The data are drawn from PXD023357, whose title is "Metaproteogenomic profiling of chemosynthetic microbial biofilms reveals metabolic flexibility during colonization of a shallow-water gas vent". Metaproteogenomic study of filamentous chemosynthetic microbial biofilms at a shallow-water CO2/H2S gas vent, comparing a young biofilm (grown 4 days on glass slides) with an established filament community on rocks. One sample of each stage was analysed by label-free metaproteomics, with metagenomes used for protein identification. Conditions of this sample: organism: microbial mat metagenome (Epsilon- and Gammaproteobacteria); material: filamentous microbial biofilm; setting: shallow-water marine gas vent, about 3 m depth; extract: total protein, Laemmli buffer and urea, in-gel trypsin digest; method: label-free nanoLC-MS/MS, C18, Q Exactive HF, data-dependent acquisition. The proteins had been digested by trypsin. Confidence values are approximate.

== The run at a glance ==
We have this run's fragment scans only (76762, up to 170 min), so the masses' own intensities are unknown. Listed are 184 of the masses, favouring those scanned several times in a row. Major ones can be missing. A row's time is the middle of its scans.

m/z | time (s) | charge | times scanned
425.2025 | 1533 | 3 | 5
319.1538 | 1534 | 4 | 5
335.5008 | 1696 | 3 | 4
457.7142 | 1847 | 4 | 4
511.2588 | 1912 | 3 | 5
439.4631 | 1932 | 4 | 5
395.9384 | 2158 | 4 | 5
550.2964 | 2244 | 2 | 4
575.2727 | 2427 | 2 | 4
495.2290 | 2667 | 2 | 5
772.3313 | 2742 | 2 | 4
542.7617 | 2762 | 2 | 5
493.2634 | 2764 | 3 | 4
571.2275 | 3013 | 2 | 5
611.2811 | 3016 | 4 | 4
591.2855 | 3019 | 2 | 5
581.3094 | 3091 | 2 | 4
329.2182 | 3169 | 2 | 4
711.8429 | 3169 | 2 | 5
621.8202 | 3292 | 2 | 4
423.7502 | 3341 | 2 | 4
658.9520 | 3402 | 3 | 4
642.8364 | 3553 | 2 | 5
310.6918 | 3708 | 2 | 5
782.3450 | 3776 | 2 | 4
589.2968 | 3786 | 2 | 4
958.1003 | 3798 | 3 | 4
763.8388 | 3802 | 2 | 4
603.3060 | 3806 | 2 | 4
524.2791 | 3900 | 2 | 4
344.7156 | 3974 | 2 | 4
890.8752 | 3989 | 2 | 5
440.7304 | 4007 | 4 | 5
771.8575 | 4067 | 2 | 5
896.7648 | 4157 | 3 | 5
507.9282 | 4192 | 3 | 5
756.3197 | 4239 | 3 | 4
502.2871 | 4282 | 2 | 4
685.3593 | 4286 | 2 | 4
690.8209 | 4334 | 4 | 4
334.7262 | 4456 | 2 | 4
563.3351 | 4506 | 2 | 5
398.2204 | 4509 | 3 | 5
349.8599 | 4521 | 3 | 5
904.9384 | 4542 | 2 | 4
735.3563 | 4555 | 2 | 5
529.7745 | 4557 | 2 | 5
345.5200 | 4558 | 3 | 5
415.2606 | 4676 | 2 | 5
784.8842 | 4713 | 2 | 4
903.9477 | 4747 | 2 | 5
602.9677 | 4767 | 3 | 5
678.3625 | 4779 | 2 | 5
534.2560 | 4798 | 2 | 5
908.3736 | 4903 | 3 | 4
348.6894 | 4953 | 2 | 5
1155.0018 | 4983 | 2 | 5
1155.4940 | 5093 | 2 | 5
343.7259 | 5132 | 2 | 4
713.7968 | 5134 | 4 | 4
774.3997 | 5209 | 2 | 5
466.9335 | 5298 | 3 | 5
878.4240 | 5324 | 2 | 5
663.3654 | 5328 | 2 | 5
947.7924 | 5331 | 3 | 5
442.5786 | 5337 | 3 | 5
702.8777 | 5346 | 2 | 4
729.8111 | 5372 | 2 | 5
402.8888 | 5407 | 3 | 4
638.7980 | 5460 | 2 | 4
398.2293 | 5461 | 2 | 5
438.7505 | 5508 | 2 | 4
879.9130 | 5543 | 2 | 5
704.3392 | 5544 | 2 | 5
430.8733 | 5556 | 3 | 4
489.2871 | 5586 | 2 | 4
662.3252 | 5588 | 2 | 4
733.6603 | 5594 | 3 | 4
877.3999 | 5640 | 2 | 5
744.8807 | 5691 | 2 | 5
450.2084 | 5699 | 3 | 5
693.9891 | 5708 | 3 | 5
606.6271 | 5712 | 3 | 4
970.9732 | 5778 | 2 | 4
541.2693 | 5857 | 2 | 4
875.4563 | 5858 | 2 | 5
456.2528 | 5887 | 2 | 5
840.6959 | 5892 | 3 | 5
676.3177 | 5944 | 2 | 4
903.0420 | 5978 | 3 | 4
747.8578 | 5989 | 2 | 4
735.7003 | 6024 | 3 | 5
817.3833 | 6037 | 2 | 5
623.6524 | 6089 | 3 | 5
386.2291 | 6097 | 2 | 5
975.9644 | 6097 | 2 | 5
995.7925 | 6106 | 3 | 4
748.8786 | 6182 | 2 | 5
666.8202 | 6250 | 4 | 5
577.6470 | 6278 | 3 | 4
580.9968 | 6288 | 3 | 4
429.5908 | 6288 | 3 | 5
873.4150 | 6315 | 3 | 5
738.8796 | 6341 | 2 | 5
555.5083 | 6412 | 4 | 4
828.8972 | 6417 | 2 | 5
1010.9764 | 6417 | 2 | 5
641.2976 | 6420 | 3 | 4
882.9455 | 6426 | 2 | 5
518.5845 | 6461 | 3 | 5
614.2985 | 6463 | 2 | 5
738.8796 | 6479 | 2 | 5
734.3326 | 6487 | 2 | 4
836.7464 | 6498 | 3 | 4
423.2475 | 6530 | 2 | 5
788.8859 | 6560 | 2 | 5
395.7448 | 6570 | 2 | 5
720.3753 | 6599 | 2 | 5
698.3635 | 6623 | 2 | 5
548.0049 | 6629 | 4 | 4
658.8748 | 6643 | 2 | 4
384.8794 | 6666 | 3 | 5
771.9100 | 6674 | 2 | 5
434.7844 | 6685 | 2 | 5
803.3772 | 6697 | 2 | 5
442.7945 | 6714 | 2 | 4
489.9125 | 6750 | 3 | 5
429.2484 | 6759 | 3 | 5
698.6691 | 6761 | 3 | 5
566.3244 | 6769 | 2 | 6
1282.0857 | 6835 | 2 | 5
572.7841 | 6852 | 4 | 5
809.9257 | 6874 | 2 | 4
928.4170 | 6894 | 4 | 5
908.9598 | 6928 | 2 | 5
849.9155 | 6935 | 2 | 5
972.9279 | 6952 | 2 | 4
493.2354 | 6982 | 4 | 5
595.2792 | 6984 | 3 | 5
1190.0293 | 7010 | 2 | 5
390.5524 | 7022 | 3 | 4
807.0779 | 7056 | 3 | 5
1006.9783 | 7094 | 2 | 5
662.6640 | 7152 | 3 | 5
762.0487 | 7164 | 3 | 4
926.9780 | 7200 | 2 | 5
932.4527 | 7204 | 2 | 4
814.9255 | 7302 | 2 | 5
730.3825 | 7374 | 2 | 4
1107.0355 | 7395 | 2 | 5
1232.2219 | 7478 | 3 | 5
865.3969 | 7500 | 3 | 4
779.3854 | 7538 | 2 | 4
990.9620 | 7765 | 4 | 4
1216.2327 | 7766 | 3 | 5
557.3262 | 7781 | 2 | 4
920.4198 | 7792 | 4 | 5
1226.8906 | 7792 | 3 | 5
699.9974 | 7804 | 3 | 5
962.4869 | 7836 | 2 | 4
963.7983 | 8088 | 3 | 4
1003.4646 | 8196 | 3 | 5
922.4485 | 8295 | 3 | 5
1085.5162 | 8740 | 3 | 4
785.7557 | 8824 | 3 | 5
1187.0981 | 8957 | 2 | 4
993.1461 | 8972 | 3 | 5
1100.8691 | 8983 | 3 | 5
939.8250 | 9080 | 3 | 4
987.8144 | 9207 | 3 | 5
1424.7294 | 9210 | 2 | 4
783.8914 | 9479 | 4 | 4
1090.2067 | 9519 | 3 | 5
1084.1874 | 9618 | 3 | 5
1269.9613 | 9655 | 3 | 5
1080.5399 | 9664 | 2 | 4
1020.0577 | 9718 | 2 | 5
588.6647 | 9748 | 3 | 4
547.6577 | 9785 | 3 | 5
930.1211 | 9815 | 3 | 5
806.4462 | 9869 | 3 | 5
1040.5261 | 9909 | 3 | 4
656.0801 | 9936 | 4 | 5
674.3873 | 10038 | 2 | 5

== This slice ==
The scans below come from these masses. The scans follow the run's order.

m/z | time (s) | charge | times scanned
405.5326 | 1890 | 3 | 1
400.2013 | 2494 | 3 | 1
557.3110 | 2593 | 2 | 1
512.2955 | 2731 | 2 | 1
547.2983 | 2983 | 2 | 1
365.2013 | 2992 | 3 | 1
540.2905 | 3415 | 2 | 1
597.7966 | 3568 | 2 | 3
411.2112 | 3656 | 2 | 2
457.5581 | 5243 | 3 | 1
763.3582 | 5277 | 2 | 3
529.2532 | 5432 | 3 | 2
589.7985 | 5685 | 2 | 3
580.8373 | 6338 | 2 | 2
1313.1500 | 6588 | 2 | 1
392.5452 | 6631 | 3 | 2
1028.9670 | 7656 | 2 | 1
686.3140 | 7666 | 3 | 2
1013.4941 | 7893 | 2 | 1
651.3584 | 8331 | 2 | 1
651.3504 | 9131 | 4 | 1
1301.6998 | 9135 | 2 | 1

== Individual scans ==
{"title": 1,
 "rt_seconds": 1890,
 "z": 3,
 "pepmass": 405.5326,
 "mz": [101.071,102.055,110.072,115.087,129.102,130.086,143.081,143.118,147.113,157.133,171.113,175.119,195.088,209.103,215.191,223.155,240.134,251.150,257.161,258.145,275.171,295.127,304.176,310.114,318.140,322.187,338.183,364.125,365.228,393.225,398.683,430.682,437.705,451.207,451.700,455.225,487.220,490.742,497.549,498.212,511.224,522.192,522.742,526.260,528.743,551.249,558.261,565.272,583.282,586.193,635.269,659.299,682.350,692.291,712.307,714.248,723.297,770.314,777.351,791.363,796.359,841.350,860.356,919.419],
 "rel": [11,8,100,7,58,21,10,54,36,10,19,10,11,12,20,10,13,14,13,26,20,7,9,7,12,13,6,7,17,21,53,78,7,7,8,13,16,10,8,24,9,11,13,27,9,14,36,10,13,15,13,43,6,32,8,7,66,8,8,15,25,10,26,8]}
Matched peaks:
147.113  y1 +K
275.171  y2 +Q
551.249  y4 +M[+15.9949]E
723.297  y6 +GD
860.356  y7 +H
430.682  y7++
487.220  y8++ +L
522.742  y9++ +A
558.261  y10++ +A
171.113  b2 +VA
129.102  y1-H2O
130.086  y1-NH3
257.161  y2-H2O
258.145  y2-NH3
659.299  y6-CH4SO
796.359  y7-CH4SO
398.683  y7-CH4SO++
455.225  y8-CH4SO++
490.742  y9-CH4SO++
526.260  y10-CH4SO++
143.118  a2
115.087  int. AA-CO
143.081  int. AA
195.088  int. HG
223.155  int. LH-CO
251.150  int. LH
310.114  int. HGD
322.187  int. ALH
393.225  int. AALH
101.071  imm. Q
102.055  imm. E
110.072  imm. H
Potential peptides:
* VAALHGDM[+15.9949]EQK (firm)
Further peaks fit a co-eluting peptide: IEDHAHQVGHC[+57.0215]YR/4 at m/z 406.19, with y1 175.119, y2 338.183, y3 498.212, y4 635.269, y5 692.291, y6 791.363, y7 919.419

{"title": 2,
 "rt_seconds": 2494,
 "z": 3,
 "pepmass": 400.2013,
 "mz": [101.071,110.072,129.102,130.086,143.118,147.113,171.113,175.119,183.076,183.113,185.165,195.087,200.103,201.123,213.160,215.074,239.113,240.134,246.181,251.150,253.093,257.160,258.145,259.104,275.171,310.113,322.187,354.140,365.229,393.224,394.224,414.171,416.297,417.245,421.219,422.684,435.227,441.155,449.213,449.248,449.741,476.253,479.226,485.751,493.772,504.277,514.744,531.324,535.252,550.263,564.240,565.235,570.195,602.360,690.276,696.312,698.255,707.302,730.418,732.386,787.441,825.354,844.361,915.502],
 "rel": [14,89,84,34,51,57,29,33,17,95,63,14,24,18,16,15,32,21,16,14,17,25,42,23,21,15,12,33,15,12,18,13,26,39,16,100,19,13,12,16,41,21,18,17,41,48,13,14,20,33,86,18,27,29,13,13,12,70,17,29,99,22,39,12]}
Against scan 1, this peptide measures about 15.99 Da lighter. The peaks in common include scan 1's b2, y1 and y2. Moved by the same mass, divided by the ion's charge: that scan's y4 to 535.252, y6 to 707.302, y7 to 844.361, y7++ to 422.684, y8++ to 479.226.
Matched peaks:
147.113  y1 +K
275.171  y2 +Q
535.252  y4 +ME
707.302  y6 +GD
844.361  y7 +H
422.684  y7++
479.226  y8++ +L
514.744  y9++ +A
550.263  y10++ +A
171.113  b2 +VA
129.102  y1-H2O
130.086  y1-NH3
257.160  y2-H2O
258.145  y2-NH3
690.276  y6-NH3
414.171  y7-NH3++
143.118  a2
310.113  int. HGD
322.187  int. ALH
393.224  int. AALH
441.155  int. HGDM
101.071  imm. Q
110.072  imm. H
Potential peptides:
* VAALHGDMEQK (firm)
Further peaks fit a co-eluting peptide: IVAQGQADKIR/3 at m/z 400.24, with y1 175.119, b2 213.160, y3 416.297, y4 531.324, y5 602.360, y6 730.418, y7 787.441, y8 915.502

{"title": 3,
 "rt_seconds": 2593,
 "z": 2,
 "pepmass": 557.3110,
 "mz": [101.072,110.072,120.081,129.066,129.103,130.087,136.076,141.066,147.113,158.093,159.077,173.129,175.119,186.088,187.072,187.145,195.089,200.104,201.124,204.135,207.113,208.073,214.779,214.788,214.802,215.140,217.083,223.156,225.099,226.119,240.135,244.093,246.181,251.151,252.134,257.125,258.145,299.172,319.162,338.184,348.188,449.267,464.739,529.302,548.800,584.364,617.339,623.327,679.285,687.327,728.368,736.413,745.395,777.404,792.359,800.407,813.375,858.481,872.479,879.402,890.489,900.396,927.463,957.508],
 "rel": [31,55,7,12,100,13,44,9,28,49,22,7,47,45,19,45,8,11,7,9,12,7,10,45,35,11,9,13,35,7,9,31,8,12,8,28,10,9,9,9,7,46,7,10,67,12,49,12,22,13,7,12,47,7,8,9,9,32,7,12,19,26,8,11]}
Matched peaks: no ion series assigned
Potential peptides: unknown

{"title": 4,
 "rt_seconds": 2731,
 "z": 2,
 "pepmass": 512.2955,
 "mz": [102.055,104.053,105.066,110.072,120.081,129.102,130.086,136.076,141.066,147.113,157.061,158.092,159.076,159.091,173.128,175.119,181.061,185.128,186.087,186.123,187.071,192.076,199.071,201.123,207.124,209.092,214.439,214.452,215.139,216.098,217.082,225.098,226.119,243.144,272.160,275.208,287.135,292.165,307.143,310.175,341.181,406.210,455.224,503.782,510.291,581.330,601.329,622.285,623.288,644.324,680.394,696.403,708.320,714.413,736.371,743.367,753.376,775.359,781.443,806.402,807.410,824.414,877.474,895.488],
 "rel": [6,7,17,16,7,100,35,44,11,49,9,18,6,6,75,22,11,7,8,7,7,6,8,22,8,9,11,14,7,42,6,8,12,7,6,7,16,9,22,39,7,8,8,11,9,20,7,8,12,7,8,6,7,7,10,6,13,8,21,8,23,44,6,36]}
Matched peaks:
147.113  y1 +K
310.175  y2 +Y
510.291  y4 +SI
581.330  y5 +A
680.394  y6 +V
781.443  y7 +T
895.488  y8 +N
243.144  b2 +KN
601.329  b6
714.413  b7 +I
877.474  b8 +Y
129.102  y1-H2O
130.086  y1-NH3
226.119  b2-NH3
292.165  b6-H2O++
696.403  b7-H2O
503.782  precursor-NH3++
272.160  int. TVA
136.076  imm. Y
Potential peptides:
* KNTVASIYK (firm)

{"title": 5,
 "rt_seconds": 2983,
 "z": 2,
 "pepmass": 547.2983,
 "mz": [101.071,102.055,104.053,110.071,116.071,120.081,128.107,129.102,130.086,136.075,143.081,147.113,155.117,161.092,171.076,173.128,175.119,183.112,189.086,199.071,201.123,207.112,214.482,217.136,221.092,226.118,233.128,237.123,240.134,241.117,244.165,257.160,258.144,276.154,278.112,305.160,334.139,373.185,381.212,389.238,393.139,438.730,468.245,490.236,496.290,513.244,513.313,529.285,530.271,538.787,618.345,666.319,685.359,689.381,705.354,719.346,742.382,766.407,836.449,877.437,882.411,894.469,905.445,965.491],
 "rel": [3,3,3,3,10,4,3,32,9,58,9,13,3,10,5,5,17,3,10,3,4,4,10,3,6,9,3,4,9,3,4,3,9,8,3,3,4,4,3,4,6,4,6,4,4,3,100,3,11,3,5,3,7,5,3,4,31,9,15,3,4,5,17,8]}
Matched peaks:
147.113  y1 +K
276.154  y2 +E
389.238  y3 +I
618.345  y6 +ASA
689.381  y7 +A
836.449  y8 +F
965.491  y9 +E
258.144  b2 +KE
705.354  b7
129.102  y1-H2O
130.086  y1-NH3
240.134  b2-H2O
241.117  b2-NH3
538.787  precursor-NH3++
102.055  imm. E
120.081  imm. F
Potential peptides:
* KEFAASAIEK (firm)

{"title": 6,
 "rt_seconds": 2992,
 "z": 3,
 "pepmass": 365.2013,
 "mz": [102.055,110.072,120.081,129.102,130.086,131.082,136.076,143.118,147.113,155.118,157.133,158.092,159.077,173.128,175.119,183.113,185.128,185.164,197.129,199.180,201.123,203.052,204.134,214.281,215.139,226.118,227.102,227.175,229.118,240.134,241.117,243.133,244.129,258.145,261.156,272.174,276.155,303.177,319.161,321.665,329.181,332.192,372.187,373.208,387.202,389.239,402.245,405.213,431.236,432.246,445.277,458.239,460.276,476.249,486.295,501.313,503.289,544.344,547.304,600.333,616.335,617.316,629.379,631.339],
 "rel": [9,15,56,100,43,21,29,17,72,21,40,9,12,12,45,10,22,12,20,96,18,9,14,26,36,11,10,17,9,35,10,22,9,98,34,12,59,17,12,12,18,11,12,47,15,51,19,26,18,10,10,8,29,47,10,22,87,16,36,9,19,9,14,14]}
The same neutral mass as scan 5, at another charge and at about the same time. Shared peaks include that scan's b2, y1, y2 and y3.
Matched peaks:
147.113  y1 +K
276.155  y2 +E
389.239  y3 +I
460.276  y4 +A
547.304  y5 +S
258.145  b2 +KE
405.213  b3 +F
476.249  b4 +A
129.102  y1-H2O
130.086  y1-NH3
600.333  y6-H2O
240.134  b2-H2O
241.117  b2-NH3
387.202  b3-H2O
458.239  b4-H2O
102.055  imm. E
120.081  imm. F
Potential peptides:
* KEFAASAIEK (firm)

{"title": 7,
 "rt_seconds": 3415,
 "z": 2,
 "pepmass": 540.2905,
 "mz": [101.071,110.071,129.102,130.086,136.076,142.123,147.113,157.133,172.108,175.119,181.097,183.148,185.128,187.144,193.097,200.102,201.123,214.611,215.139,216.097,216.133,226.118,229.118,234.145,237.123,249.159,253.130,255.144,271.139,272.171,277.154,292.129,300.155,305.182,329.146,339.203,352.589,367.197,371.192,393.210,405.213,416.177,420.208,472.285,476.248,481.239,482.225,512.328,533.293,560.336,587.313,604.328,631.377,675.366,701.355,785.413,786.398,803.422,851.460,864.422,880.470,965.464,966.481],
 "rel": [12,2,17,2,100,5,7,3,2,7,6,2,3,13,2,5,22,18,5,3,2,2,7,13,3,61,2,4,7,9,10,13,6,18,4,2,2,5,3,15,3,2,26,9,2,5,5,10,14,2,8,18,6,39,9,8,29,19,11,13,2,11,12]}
Matched peaks:
147.113  y1 +K
234.145  y2 +S
305.182  y3 +A
420.208  y4 +D
533.293  y5 +I
604.328  y6 +A
675.366  y7 +A
803.422  y8 +Q
966.481  y9 +Y
277.154  b2 +LY
405.213  b3 +Q
476.248  b4 +A
129.102  y1-H2O
130.086  y1-NH3
216.133  y2-H2O
785.413  y8-H2O
786.398  y8-NH3
393.210  y8-H2O++
249.159  a2
157.133  int. AI-CO
172.108  int. QA-CO
185.128  int. AI
200.102  int. QA
201.123  int. ID-CO
229.118  int. ID
271.139  int. QAA
292.129  int. YQ
300.155  int. AID
371.192  int. AAID
101.071  imm. Q
136.076  imm. Y
Potential peptides:
* LYQAAIDASK (firm)

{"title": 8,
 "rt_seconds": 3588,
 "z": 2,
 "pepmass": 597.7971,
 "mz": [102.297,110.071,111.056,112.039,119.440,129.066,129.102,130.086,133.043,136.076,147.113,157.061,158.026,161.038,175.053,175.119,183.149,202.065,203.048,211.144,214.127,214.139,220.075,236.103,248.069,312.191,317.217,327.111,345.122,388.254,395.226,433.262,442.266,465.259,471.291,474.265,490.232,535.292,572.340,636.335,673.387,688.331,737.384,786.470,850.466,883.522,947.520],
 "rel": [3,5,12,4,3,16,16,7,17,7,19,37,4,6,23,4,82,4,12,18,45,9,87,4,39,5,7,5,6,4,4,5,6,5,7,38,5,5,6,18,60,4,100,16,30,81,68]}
Matched peaks:
147.113  y1 +K
317.217  y3 +GI
388.254  y4 +A
535.292  y5 +M[+15.9949]
636.335  y6 +T
737.384  y7 +T
850.466  y8 +I
947.520  y9 +P
474.265  y9++
248.069  b2 +C[+57.0215]S
345.122  b3 +P
129.102  y1-H2O
130.086  y1-NH3
471.291  y5-CH4SO
572.340  y6-CH4SO
673.387  y7-CH4SO
786.470  y8-CH4SO
883.522  y9-CH4SO
442.266  y9-CH4SO++
465.259  y9-H2O++
327.111  b3-H2O
133.043  a1
220.075  a2
129.066  int. AG
183.149  int. PI-CO
211.144  int. PI
312.191  int. PIT
Potential peptides:
* C[+57.0215]SPITTM[+15.9949]AGIK (firm)

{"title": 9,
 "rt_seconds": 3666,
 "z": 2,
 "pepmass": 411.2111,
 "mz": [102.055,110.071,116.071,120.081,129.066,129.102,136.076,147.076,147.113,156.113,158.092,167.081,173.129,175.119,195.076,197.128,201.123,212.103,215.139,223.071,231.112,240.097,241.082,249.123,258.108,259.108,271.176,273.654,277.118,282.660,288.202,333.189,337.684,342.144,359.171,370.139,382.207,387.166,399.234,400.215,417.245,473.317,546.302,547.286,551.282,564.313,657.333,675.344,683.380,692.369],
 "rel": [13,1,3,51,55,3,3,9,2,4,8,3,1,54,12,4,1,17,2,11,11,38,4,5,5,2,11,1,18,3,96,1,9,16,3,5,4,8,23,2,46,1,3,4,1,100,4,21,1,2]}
Matched peaks:
175.119  y1 +R
288.202  y2 +L
417.245  y3 +E
564.313  y4 +F
282.660  y4++
129.066  b2 +GA
258.108  b3 +E
158.092  y1-NH3
271.176  y2-NH3
399.234  y3-H2O
400.215  y3-NH3
546.302  y4-H2O
547.286  y4-NH3
273.654  y4-H2O++
675.344  y5-H2O
240.097  b3-H2O
387.166  b4-H2O
249.123  int. EF-CO
259.108  int. EF-H2O
277.118  int. EF
102.055  imm. E
120.081  imm. F
Potential peptides:
* GAEFELR (tentative)
* GAEFEIR (tentative)

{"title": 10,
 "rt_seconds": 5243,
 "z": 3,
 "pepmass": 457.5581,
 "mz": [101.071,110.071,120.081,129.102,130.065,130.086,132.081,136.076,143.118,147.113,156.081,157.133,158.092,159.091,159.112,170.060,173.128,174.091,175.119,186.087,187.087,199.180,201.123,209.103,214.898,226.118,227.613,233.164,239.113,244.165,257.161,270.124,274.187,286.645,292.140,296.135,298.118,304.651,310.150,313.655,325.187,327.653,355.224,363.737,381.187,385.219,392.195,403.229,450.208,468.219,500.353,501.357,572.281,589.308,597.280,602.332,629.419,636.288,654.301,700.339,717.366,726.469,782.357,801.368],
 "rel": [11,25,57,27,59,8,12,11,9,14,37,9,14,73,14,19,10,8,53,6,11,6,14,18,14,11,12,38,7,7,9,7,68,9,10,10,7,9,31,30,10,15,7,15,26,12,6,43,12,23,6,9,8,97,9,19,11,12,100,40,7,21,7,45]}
Matched peaks:
175.119  y1 +R
274.187  y2 +V
403.229  y3 +E
589.308  y4 +W
717.366  y5 +Q
310.150  b3 +ATH
381.187  b4 +A
468.219  b5 +S
654.301  b6 +W
327.653  b6++
782.357  b7 +Q
158.092  y1-NH3
257.161  y2-NH3
385.219  y3-H2O
572.281  y4-NH3
286.645  y4-NH3++
700.339  y5-NH3
292.140  b3-H2O
450.208  b5-H2O
636.288  b6-H2O
209.103  int. HA
239.113  int. TH
296.135  int. HAS
101.071  imm. Q
110.071  imm. H
159.091  imm. W
Potential peptides:
* ATHASWQWEVR (firm)

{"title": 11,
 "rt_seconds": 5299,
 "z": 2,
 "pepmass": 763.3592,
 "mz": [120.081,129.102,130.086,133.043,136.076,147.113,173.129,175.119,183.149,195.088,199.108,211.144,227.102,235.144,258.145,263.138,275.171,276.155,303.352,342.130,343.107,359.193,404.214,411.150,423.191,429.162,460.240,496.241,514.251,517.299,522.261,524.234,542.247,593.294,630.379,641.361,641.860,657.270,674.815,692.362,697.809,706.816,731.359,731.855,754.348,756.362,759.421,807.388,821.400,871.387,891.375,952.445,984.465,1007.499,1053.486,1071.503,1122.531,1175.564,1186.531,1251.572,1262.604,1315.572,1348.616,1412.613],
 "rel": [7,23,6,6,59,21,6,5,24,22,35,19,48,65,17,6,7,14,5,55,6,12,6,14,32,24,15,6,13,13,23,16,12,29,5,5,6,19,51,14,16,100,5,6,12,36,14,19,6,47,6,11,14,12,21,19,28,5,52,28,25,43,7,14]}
Matched peaks:
147.113  y1 +K
276.155  y2 +E
423.191  y3 +M[+15.9949]
522.261  y4 +V
593.294  y5 +A
756.362  y6 +Y
871.387  y7 +D
984.465  y8 +I
1071.503  y9 +S
1186.531  y10 +D
1315.572  y11 +E
1412.613  y12 +P
706.816  y12++
211.144  b2 +IP
542.247  b5 +EDS
129.102  y1-H2O
130.086  y1-NH3
258.145  y2-H2O
359.193  y3-CH4SO
692.362  y6-CH4SO
807.388  y7-CH4SO
1007.499  y9-CH4SO
1053.486  y9-H2O
1122.531  y10-CH4SO
1251.572  y11-CH4SO
674.815  y12-CH4SO++
697.809  y12-H2O++
524.234  b5-H2O
183.149  a2
514.251  a5
731.359  precursor-CH4SO++
754.348  precursor-H2O++
199.108  int. PE-CO
227.102  int. PE
342.130  int. PED
429.162  int. PEDS
657.270  int. PEDSID
136.076  imm. Y
731.855  precursor-CH4SO++ isotope
Potential peptides:
* IPEDSIDYAVM[+15.9949]EK (firm)

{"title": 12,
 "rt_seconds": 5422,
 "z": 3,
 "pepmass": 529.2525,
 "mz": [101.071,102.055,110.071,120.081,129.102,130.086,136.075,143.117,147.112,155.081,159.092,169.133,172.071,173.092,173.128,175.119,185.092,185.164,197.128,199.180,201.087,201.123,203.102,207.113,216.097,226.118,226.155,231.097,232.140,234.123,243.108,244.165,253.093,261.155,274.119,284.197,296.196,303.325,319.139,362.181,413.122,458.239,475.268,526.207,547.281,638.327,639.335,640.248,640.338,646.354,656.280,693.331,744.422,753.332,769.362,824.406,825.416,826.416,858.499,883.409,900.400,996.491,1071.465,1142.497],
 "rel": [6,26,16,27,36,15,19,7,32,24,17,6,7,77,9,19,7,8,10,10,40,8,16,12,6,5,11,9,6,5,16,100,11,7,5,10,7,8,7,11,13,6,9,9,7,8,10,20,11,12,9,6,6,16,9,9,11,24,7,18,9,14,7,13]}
Matched peaks:
147.112  y1 +K
244.165  y2 +P
656.280  y5 +C[+57.0215]HD
769.362  y6 +L
883.409  y7 +N
996.491  y8 +L
693.331  y12++
201.087  b2 +AE
129.102  y1-H2O
130.086  y1-NH3
226.155  y2-H2O
173.092  a2
243.108  int. AGN
319.139  int. GNF
413.122  int. C[+57.0215]HD
526.207  int. LC[+57.0215]HD
102.055  imm. E
110.071  imm. H
120.081  imm. F
Potential peptides:
* AEAGNFLNLC[+57.0215]HDPK (firm)

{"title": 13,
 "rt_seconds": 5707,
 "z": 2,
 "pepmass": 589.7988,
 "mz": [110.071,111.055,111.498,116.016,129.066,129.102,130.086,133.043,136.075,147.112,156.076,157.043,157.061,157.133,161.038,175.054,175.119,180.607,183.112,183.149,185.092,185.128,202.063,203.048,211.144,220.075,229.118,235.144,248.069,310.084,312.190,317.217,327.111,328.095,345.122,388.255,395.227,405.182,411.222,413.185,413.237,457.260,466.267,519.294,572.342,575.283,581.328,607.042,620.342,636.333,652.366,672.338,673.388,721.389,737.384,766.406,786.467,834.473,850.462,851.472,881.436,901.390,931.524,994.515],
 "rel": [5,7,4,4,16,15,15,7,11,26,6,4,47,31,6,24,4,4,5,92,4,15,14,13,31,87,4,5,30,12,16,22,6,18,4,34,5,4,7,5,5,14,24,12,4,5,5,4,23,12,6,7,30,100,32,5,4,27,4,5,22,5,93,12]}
Against scan 8, the neutral mass is about 16.00 Da lighter. The peaks in common include scan 8's b2, b3, y1, y3 and y4. Shifted by that mass: that scan's y5 to 519.294, y6 to 620.342, y7 to 721.389, y8 to 834.473, y9 to 931.524.
Matched peaks:
147.112  y1 +K
317.217  y3 +GI
388.255  y4 +A
519.294  y5 +M
620.342  y6 +T
721.389  y7 +T
834.473  y8 +I
931.524  y9 +P
466.267  y9++
248.069  b2 +C[+57.0215]S
345.122  b3 +P
129.102  y1-H2O
130.086  y1-NH3
457.260  y9-H2O++
327.111  b3-H2O
901.390  b9-H2O
133.043  a1
220.075  a2
129.066  int. AG
183.149  int. PI-CO
185.092  int. SP
211.144  int. PI
312.190  int. PIT
405.182  int. TTMA
413.237  int. PITT
Potential peptides:
* C[+57.0215]SPITTMAGIK (firm)

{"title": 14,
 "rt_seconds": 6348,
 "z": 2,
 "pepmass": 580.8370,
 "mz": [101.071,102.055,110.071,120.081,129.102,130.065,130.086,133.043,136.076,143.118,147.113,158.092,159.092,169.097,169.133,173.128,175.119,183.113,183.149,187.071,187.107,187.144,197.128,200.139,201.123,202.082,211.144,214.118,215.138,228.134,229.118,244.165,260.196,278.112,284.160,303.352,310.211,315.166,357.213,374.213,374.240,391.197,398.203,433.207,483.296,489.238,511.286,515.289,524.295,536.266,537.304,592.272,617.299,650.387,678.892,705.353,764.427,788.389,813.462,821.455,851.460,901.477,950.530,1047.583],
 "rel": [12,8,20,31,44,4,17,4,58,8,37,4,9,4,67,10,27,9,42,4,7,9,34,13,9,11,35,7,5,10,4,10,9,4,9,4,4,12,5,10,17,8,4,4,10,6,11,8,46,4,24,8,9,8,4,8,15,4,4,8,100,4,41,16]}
Matched peaks:
147.113  y1 +K
260.196  y2 +I
374.240  y3 +N
537.304  y4 +Y
650.387  y5 +I
764.427  y6 +N
851.460  y7 +S
197.128  b2 +VP
310.211  b3 +I
511.286  b5 +SN
901.477  b8 +IYN
129.102  y1-H2O
130.086  y1-NH3
357.213  y3-NH3
169.133  a2
483.296  a5
173.128  int. IS-CO
183.113  int. IS-H2O
183.149  int. PI-CO
200.139  int. NI-CO
201.123  int. IS
202.082  int. SN
211.144  int. PI
228.134  int. NI
278.112  int. YN
315.166  int. ISN
391.197  int. NIY
136.076  imm. Y
Potential peptides:
* VPISNIYNIK (firm)

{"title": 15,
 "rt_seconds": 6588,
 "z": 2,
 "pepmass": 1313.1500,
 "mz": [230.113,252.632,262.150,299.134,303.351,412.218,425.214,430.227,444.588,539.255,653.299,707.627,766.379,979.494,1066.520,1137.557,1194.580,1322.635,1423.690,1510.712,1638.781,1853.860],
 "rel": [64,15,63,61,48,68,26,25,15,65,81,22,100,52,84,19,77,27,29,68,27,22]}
Matched peaks:
262.150  y2 +SR
425.214  y3 +Y
539.255  y4 +N
653.299  y5 +N
766.379  y6 +L
979.494  y8 +NV
1066.520  y9 +S
1137.557  y10 +A
1194.580  y11 +G
1322.635  y12 +Q
1423.690  y13 +T
1510.712  y14 +S
1638.781  y15 +Q
1853.860  y17 +SQ
230.113  b2 +TQ
430.227  b4 +SI
299.134  b3-H2O
412.218  b4-H2O
Potential peptides:
* TQSILTQSQQSTQGASNVLNNYSR (firm)

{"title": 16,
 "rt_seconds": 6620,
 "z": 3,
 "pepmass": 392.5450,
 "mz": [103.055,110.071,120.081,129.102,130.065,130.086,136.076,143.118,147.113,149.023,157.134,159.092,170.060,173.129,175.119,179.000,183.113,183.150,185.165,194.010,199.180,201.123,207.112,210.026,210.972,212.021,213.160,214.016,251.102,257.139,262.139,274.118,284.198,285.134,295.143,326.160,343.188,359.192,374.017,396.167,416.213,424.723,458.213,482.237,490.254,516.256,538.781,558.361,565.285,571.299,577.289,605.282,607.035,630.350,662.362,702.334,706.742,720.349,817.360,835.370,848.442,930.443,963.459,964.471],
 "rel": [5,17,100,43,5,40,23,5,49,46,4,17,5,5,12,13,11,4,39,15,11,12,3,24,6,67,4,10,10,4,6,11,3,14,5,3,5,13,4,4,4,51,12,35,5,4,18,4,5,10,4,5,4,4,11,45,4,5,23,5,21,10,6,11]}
Matched peaks:
147.113  y1 +K
262.139  y2 +D
359.192  y3 +P
662.362  y5 +RF
848.442  y6 +W
424.723  y6++
963.459  y7 +D
482.237  y7++
538.781  y8++ +L
213.160  b2 +VL
129.102  y1-H2O
130.086  y1-NH3
416.213  y6-NH3++
185.165  a2
343.188  int. WR
458.213  int. DWR
490.254  int. WRF
516.256  int. RFPD
571.299  int. LDWR
605.282  int. DWRF
120.081  imm. F
159.092  imm. W
Potential peptides:
* VLDWRFPDK (firm)

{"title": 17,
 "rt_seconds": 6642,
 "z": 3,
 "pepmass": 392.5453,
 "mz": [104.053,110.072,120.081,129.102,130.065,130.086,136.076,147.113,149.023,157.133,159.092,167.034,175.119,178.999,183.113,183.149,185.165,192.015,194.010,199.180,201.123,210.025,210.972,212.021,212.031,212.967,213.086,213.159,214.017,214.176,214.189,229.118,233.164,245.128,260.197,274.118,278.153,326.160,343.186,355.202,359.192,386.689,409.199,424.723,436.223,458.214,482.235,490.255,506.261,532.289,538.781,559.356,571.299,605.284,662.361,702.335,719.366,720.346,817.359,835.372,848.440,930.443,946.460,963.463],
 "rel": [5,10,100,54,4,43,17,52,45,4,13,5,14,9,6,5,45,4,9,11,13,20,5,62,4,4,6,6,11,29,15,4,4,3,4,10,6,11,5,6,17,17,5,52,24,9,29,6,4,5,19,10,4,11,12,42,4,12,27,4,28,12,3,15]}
Same precursor as scan 16 and at about the same time. Recurring here: scan 16's y1, y3, y5, y6, y6++, y7, y7++ and y8++.
Matched peaks:
147.113  y1 +K
359.192  y3 +PD
506.261  y4 +F
662.361  y5 +R
848.440  y6 +W
424.723  y6++
963.463  y7 +D
482.235  y7++
538.781  y8++ +L
213.159  b2 +VL
129.102  y1-H2O
130.086  y1-NH3
185.165  a2
201.123  int. LD-CO
213.086  int. PD
229.118  int. LD
245.128  int. FP
343.186  int. WR
458.214  int. DWR
490.255  int. WRF
571.299  int. LDWR
605.284  int. DWRF
120.081  imm. F
159.092  imm. W
Potential peptides:
* VLDWRFPDK (firm)

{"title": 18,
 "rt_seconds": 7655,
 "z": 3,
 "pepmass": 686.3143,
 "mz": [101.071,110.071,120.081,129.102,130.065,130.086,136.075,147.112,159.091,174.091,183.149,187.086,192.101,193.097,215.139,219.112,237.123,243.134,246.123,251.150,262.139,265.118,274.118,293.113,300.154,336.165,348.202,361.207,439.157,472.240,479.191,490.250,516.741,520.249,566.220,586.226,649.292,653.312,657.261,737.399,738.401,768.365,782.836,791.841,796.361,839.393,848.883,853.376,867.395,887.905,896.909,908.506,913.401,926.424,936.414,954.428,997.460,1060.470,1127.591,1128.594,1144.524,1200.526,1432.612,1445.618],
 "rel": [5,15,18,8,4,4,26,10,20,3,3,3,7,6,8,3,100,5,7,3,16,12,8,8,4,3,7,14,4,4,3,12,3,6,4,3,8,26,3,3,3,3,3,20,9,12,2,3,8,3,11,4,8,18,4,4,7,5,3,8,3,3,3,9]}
Matched peaks:
147.112  y1 +K
262.139  y2 +D
361.207  y3 +V
490.250  y4 +E
653.312  y5 +Y
839.393  y6 +W
926.424  y7 +S
997.460  y8 +A
1144.524  y9 +F
1445.618  y12 +GDE
791.841  y13++ +H
896.909  y15++ +PL
265.118  b2 +TY
913.401  b8
1060.470  b9 +F
129.102  y1-H2O
130.086  y1-NH3
472.240  y4-H2O
782.836  y13-H2O++
887.905  y15-H2O++
1200.526  b11-H2O
237.123  a2
219.112  int. FA
246.123  int. SW-CO
251.150  int. LH
274.118  int. SW
293.113  int. YE
348.202  int. PLH
439.157  int. HGDE
479.191  int. WYE
520.249  int. PLHGD
566.220  int. SWYE
649.292  int. PLHGDE
110.071  imm. H
120.081  imm. F
136.075  imm. Y
159.091  imm. W
Potential peptides:
* TYPLHGDEFASWYEVDK (firm)

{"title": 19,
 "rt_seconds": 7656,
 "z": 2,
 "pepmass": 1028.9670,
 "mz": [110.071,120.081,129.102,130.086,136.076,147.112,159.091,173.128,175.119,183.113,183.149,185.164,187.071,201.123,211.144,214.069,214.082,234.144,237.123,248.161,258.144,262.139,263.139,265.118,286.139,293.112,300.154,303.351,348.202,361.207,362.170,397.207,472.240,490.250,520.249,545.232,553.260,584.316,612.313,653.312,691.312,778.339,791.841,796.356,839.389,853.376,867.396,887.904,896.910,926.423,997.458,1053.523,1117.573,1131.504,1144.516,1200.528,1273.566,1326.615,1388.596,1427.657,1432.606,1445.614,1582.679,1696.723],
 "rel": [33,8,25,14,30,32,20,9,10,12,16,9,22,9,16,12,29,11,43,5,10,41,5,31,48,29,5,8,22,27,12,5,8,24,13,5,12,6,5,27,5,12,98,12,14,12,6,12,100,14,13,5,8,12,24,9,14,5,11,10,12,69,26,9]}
Same neutral mass as scan 18, in a different charge state and at about the same time. Recurring here: that scan's y4, y5, y6, y7, y8, y12, y13++ and y15++.
Matched peaks:
147.112  y1 +K
262.139  y2 +D
361.207  y3 +V
490.250  y4 +E
653.312  y5 +Y
839.389  y6 +W
926.423  y7 +S
997.458  y8 +A
1273.566  y10 +EF
1388.596  y11 +D
1445.614  y12 +G
1582.679  y13 +H
791.841  y13++
896.910  y15++ +PL
265.118  b2 +TY
362.170  b3 +P
612.313  b5 +LH
1131.504  b10
1696.723  b14
129.102  y1-H2O
130.086  y1-NH3
472.240  y4-H2O
887.904  y15-H2O++
1200.528  b11-H2O
237.123  a2
584.316  a5
183.149  int. PL-CO
211.144  int. PL
293.112  int. YE
348.202  int. PLH
520.249  int. PLHGD
110.071  imm. H
120.081  imm. F
136.076  imm. Y
159.091  imm. W
Potential peptides:
* TYPLHGDEFASWYEVDK (firm)

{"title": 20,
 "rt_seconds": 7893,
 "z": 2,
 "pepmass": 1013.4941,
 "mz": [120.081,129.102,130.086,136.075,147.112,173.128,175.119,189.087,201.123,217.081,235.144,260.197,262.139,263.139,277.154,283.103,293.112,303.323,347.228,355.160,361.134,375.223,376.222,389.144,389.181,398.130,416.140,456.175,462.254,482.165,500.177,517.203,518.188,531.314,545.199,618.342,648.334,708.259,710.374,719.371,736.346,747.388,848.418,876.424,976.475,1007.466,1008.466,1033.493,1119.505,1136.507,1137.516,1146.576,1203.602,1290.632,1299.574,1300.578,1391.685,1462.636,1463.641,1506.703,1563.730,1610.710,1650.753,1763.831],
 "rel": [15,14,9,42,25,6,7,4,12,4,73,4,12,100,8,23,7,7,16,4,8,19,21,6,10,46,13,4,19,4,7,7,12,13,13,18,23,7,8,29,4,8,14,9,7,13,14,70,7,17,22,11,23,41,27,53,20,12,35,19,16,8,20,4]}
Matched peaks: no ion series assigned
Potential peptides: unidentified
Seems to contain ions of: EGNDFYYEMEESGVLDK/2 at m/z 1012.93, with y1 147.112, y2 262.139, y3 375.223, b4 416.140, y5 531.314, y6 618.342, y7 747.388, y9 1007.466, y10 1136.507, y11 1299.574, y12 1462.636

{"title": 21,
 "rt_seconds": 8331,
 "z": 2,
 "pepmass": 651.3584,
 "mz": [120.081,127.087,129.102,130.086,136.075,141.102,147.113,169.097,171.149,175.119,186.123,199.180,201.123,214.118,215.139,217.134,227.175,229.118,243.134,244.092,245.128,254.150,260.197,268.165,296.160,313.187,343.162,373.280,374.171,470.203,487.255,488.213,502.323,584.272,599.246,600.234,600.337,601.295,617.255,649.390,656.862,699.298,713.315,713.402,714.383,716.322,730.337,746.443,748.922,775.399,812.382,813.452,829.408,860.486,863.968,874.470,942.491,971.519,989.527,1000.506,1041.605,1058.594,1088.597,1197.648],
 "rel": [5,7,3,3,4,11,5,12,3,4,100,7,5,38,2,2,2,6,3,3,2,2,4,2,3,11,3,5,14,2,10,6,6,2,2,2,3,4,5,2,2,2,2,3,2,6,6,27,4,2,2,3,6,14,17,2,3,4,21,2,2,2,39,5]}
Matched peaks:
147.113  y1 +K
260.197  y2 +I
373.280  y3 +L
502.323  y4 +E
649.390  y5 +F
746.443  y6 +P
860.486  y7 +N
989.527  y8 +E
1088.597  y9 +V
214.118  b2 +NV
313.187  b3 +V
129.102  y1-H2O
130.086  y1-NH3
971.519  y8-H2O
296.160  b3-NH3
186.123  a2
199.180  int. LI-CO
201.123  int. VE-CO
215.139  int. EL-CO
217.134  int. PF-CO
227.175  int. LI
229.118  int. VE
243.134  int. EL
244.092  int. EN
245.128  int. PF
343.162  int. VEN
374.171  int. PFE
487.255  int. PFEL
488.213  int. ENPF
600.337  int. PFELI
120.081  imm. F
Potential peptides:
* NVVENPFELIK (firm)

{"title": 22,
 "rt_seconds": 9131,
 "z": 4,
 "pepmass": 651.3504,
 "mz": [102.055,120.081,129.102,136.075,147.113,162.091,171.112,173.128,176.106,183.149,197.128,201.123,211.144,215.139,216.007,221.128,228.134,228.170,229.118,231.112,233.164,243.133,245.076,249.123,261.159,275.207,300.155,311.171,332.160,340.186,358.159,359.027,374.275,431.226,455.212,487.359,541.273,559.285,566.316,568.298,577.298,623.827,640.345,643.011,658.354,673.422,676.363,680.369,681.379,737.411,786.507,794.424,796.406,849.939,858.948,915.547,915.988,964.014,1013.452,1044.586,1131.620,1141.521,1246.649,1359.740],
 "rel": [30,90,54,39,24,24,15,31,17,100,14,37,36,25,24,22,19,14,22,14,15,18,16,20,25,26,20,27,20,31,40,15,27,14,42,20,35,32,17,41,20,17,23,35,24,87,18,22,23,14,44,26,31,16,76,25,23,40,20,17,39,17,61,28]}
Matched peaks:
147.113  y1 +K
275.207  y2 +K
374.275  y3 +V
487.359  y4 +I
673.422  y6 +GE
786.507  y7 +I
915.547  y8 +E
1044.586  y9 +E
1131.620  y10 +S
566.316  y10++
1246.649  y11 +D
623.827  y11++
1359.740  y12 +L
680.369  y12++
794.424  y14++ +DL
858.948  y15++ +E
964.014  y17++ +PI
643.011  y17+++
249.123  b2 +FT
577.298  b6
676.363  b7 +V
129.102  y1-H2O
849.939  y15-H2O++
231.112  b2-H2O
332.160  b3-H2O
431.226  b4-H2O
559.285  b6-H2O
658.354  b7-H2O
221.128  a2
171.112  int. VA
173.128  int. TV-CO
183.149  int. PI-CO
197.128  int. VP
201.123  int. TV
211.144  int. PI
215.139  int. IE-CO
228.134  int. VAG
228.170  int. VK
229.118  int. DL
243.133  int. IE
245.076  int. ED
300.155  int. EIG
340.186  int. PIE
358.159  int. IED
455.212  int. PIED
568.298  int. PIEDL
681.379  int. PIEDLL
102.055  imm. E
120.081  imm. F
Potential peptides:
* FTTVAGVPIEDLLDSEEIGEIVKK (firm)

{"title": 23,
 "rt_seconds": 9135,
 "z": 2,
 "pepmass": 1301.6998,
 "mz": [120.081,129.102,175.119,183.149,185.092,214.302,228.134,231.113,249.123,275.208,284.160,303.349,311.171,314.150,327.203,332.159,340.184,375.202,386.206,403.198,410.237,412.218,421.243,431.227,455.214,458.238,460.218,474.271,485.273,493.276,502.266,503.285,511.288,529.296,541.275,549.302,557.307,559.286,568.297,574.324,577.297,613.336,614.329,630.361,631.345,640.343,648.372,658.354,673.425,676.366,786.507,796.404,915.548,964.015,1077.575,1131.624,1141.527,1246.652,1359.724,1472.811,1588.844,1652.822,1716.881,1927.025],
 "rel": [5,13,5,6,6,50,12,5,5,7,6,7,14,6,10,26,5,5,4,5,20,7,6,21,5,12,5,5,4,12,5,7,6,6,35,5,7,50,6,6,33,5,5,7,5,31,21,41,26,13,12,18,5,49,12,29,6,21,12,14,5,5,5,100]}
Same neutral mass as scan 22, in a different charge state and at about the same time. Shared peaks include that scan's y2, y6, y7, y8, y10, y11, y12 and y17++.
Matched peaks:
275.208  y2 +KK
673.425  y6
786.507  y7 +I
915.548  y8 +E
1131.624  y10 +SE
1246.652  y11 +D
1359.724  y12 +L
1472.811  y13 +L
1716.881  y15 +ED
1927.025  y17 +PI
964.015  y17++
1077.575  y20++ +AGV
249.123  b2 +FT
577.297  b6
676.366  b7 +V
129.102  y1-H2O
231.113  b2-H2O
332.159  b3-H2O
431.227  b4-H2O
502.266  b5-H2O
559.286  b6-H2O
658.354  b7-H2O
549.302  a6
648.372  a7
228.134  int. VAG
327.203  int. VAGV
340.184  int. PIE
455.214  int. PIED
568.297  int. PIEDL
120.081  imm. F
Potential peptides:
* FTTVAGVPIEDLLDSEEIGEIVKK (firm)

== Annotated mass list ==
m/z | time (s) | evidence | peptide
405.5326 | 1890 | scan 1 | VAALHGDM[+15.9949]EQK
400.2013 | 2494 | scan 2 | VAALHGDMEQK
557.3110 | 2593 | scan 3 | unknown
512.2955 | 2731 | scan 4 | KNTVASIYK
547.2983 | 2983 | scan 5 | KEFAASAIEK
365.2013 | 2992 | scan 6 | KEFAASAIEK
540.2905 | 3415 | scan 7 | LYQAAIDASK
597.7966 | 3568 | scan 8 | C[+57.0215]SPITTM[+15.9949]AGIK
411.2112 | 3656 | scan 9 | GAEFELR (only a guess)
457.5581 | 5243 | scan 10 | ATHASWQWEVR
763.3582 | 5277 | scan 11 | IPEDSIDYAVM[+15.9949]EK
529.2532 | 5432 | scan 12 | AEAGNFLNLC[+57.0215]HDPK
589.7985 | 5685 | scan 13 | C[+57.0215]SPITTMAGIK
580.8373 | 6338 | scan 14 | VPISNIYNIK
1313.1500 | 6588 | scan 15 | TQSILTQSQQSTQGASNVLNNYSR
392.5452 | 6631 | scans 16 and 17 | VLDWRFPDK
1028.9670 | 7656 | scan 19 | TYPLHGDEFASWYEVDK
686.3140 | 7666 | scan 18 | TYPLHGDEFASWYEVDK
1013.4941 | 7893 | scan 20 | unknown
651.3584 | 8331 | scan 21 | NVVENPFELIK
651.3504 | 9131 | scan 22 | FTTVAGVPIEDLLDSEEIGEIVKK
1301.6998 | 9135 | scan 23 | FTTVAGVPIEDLLDSEEIGEIVKK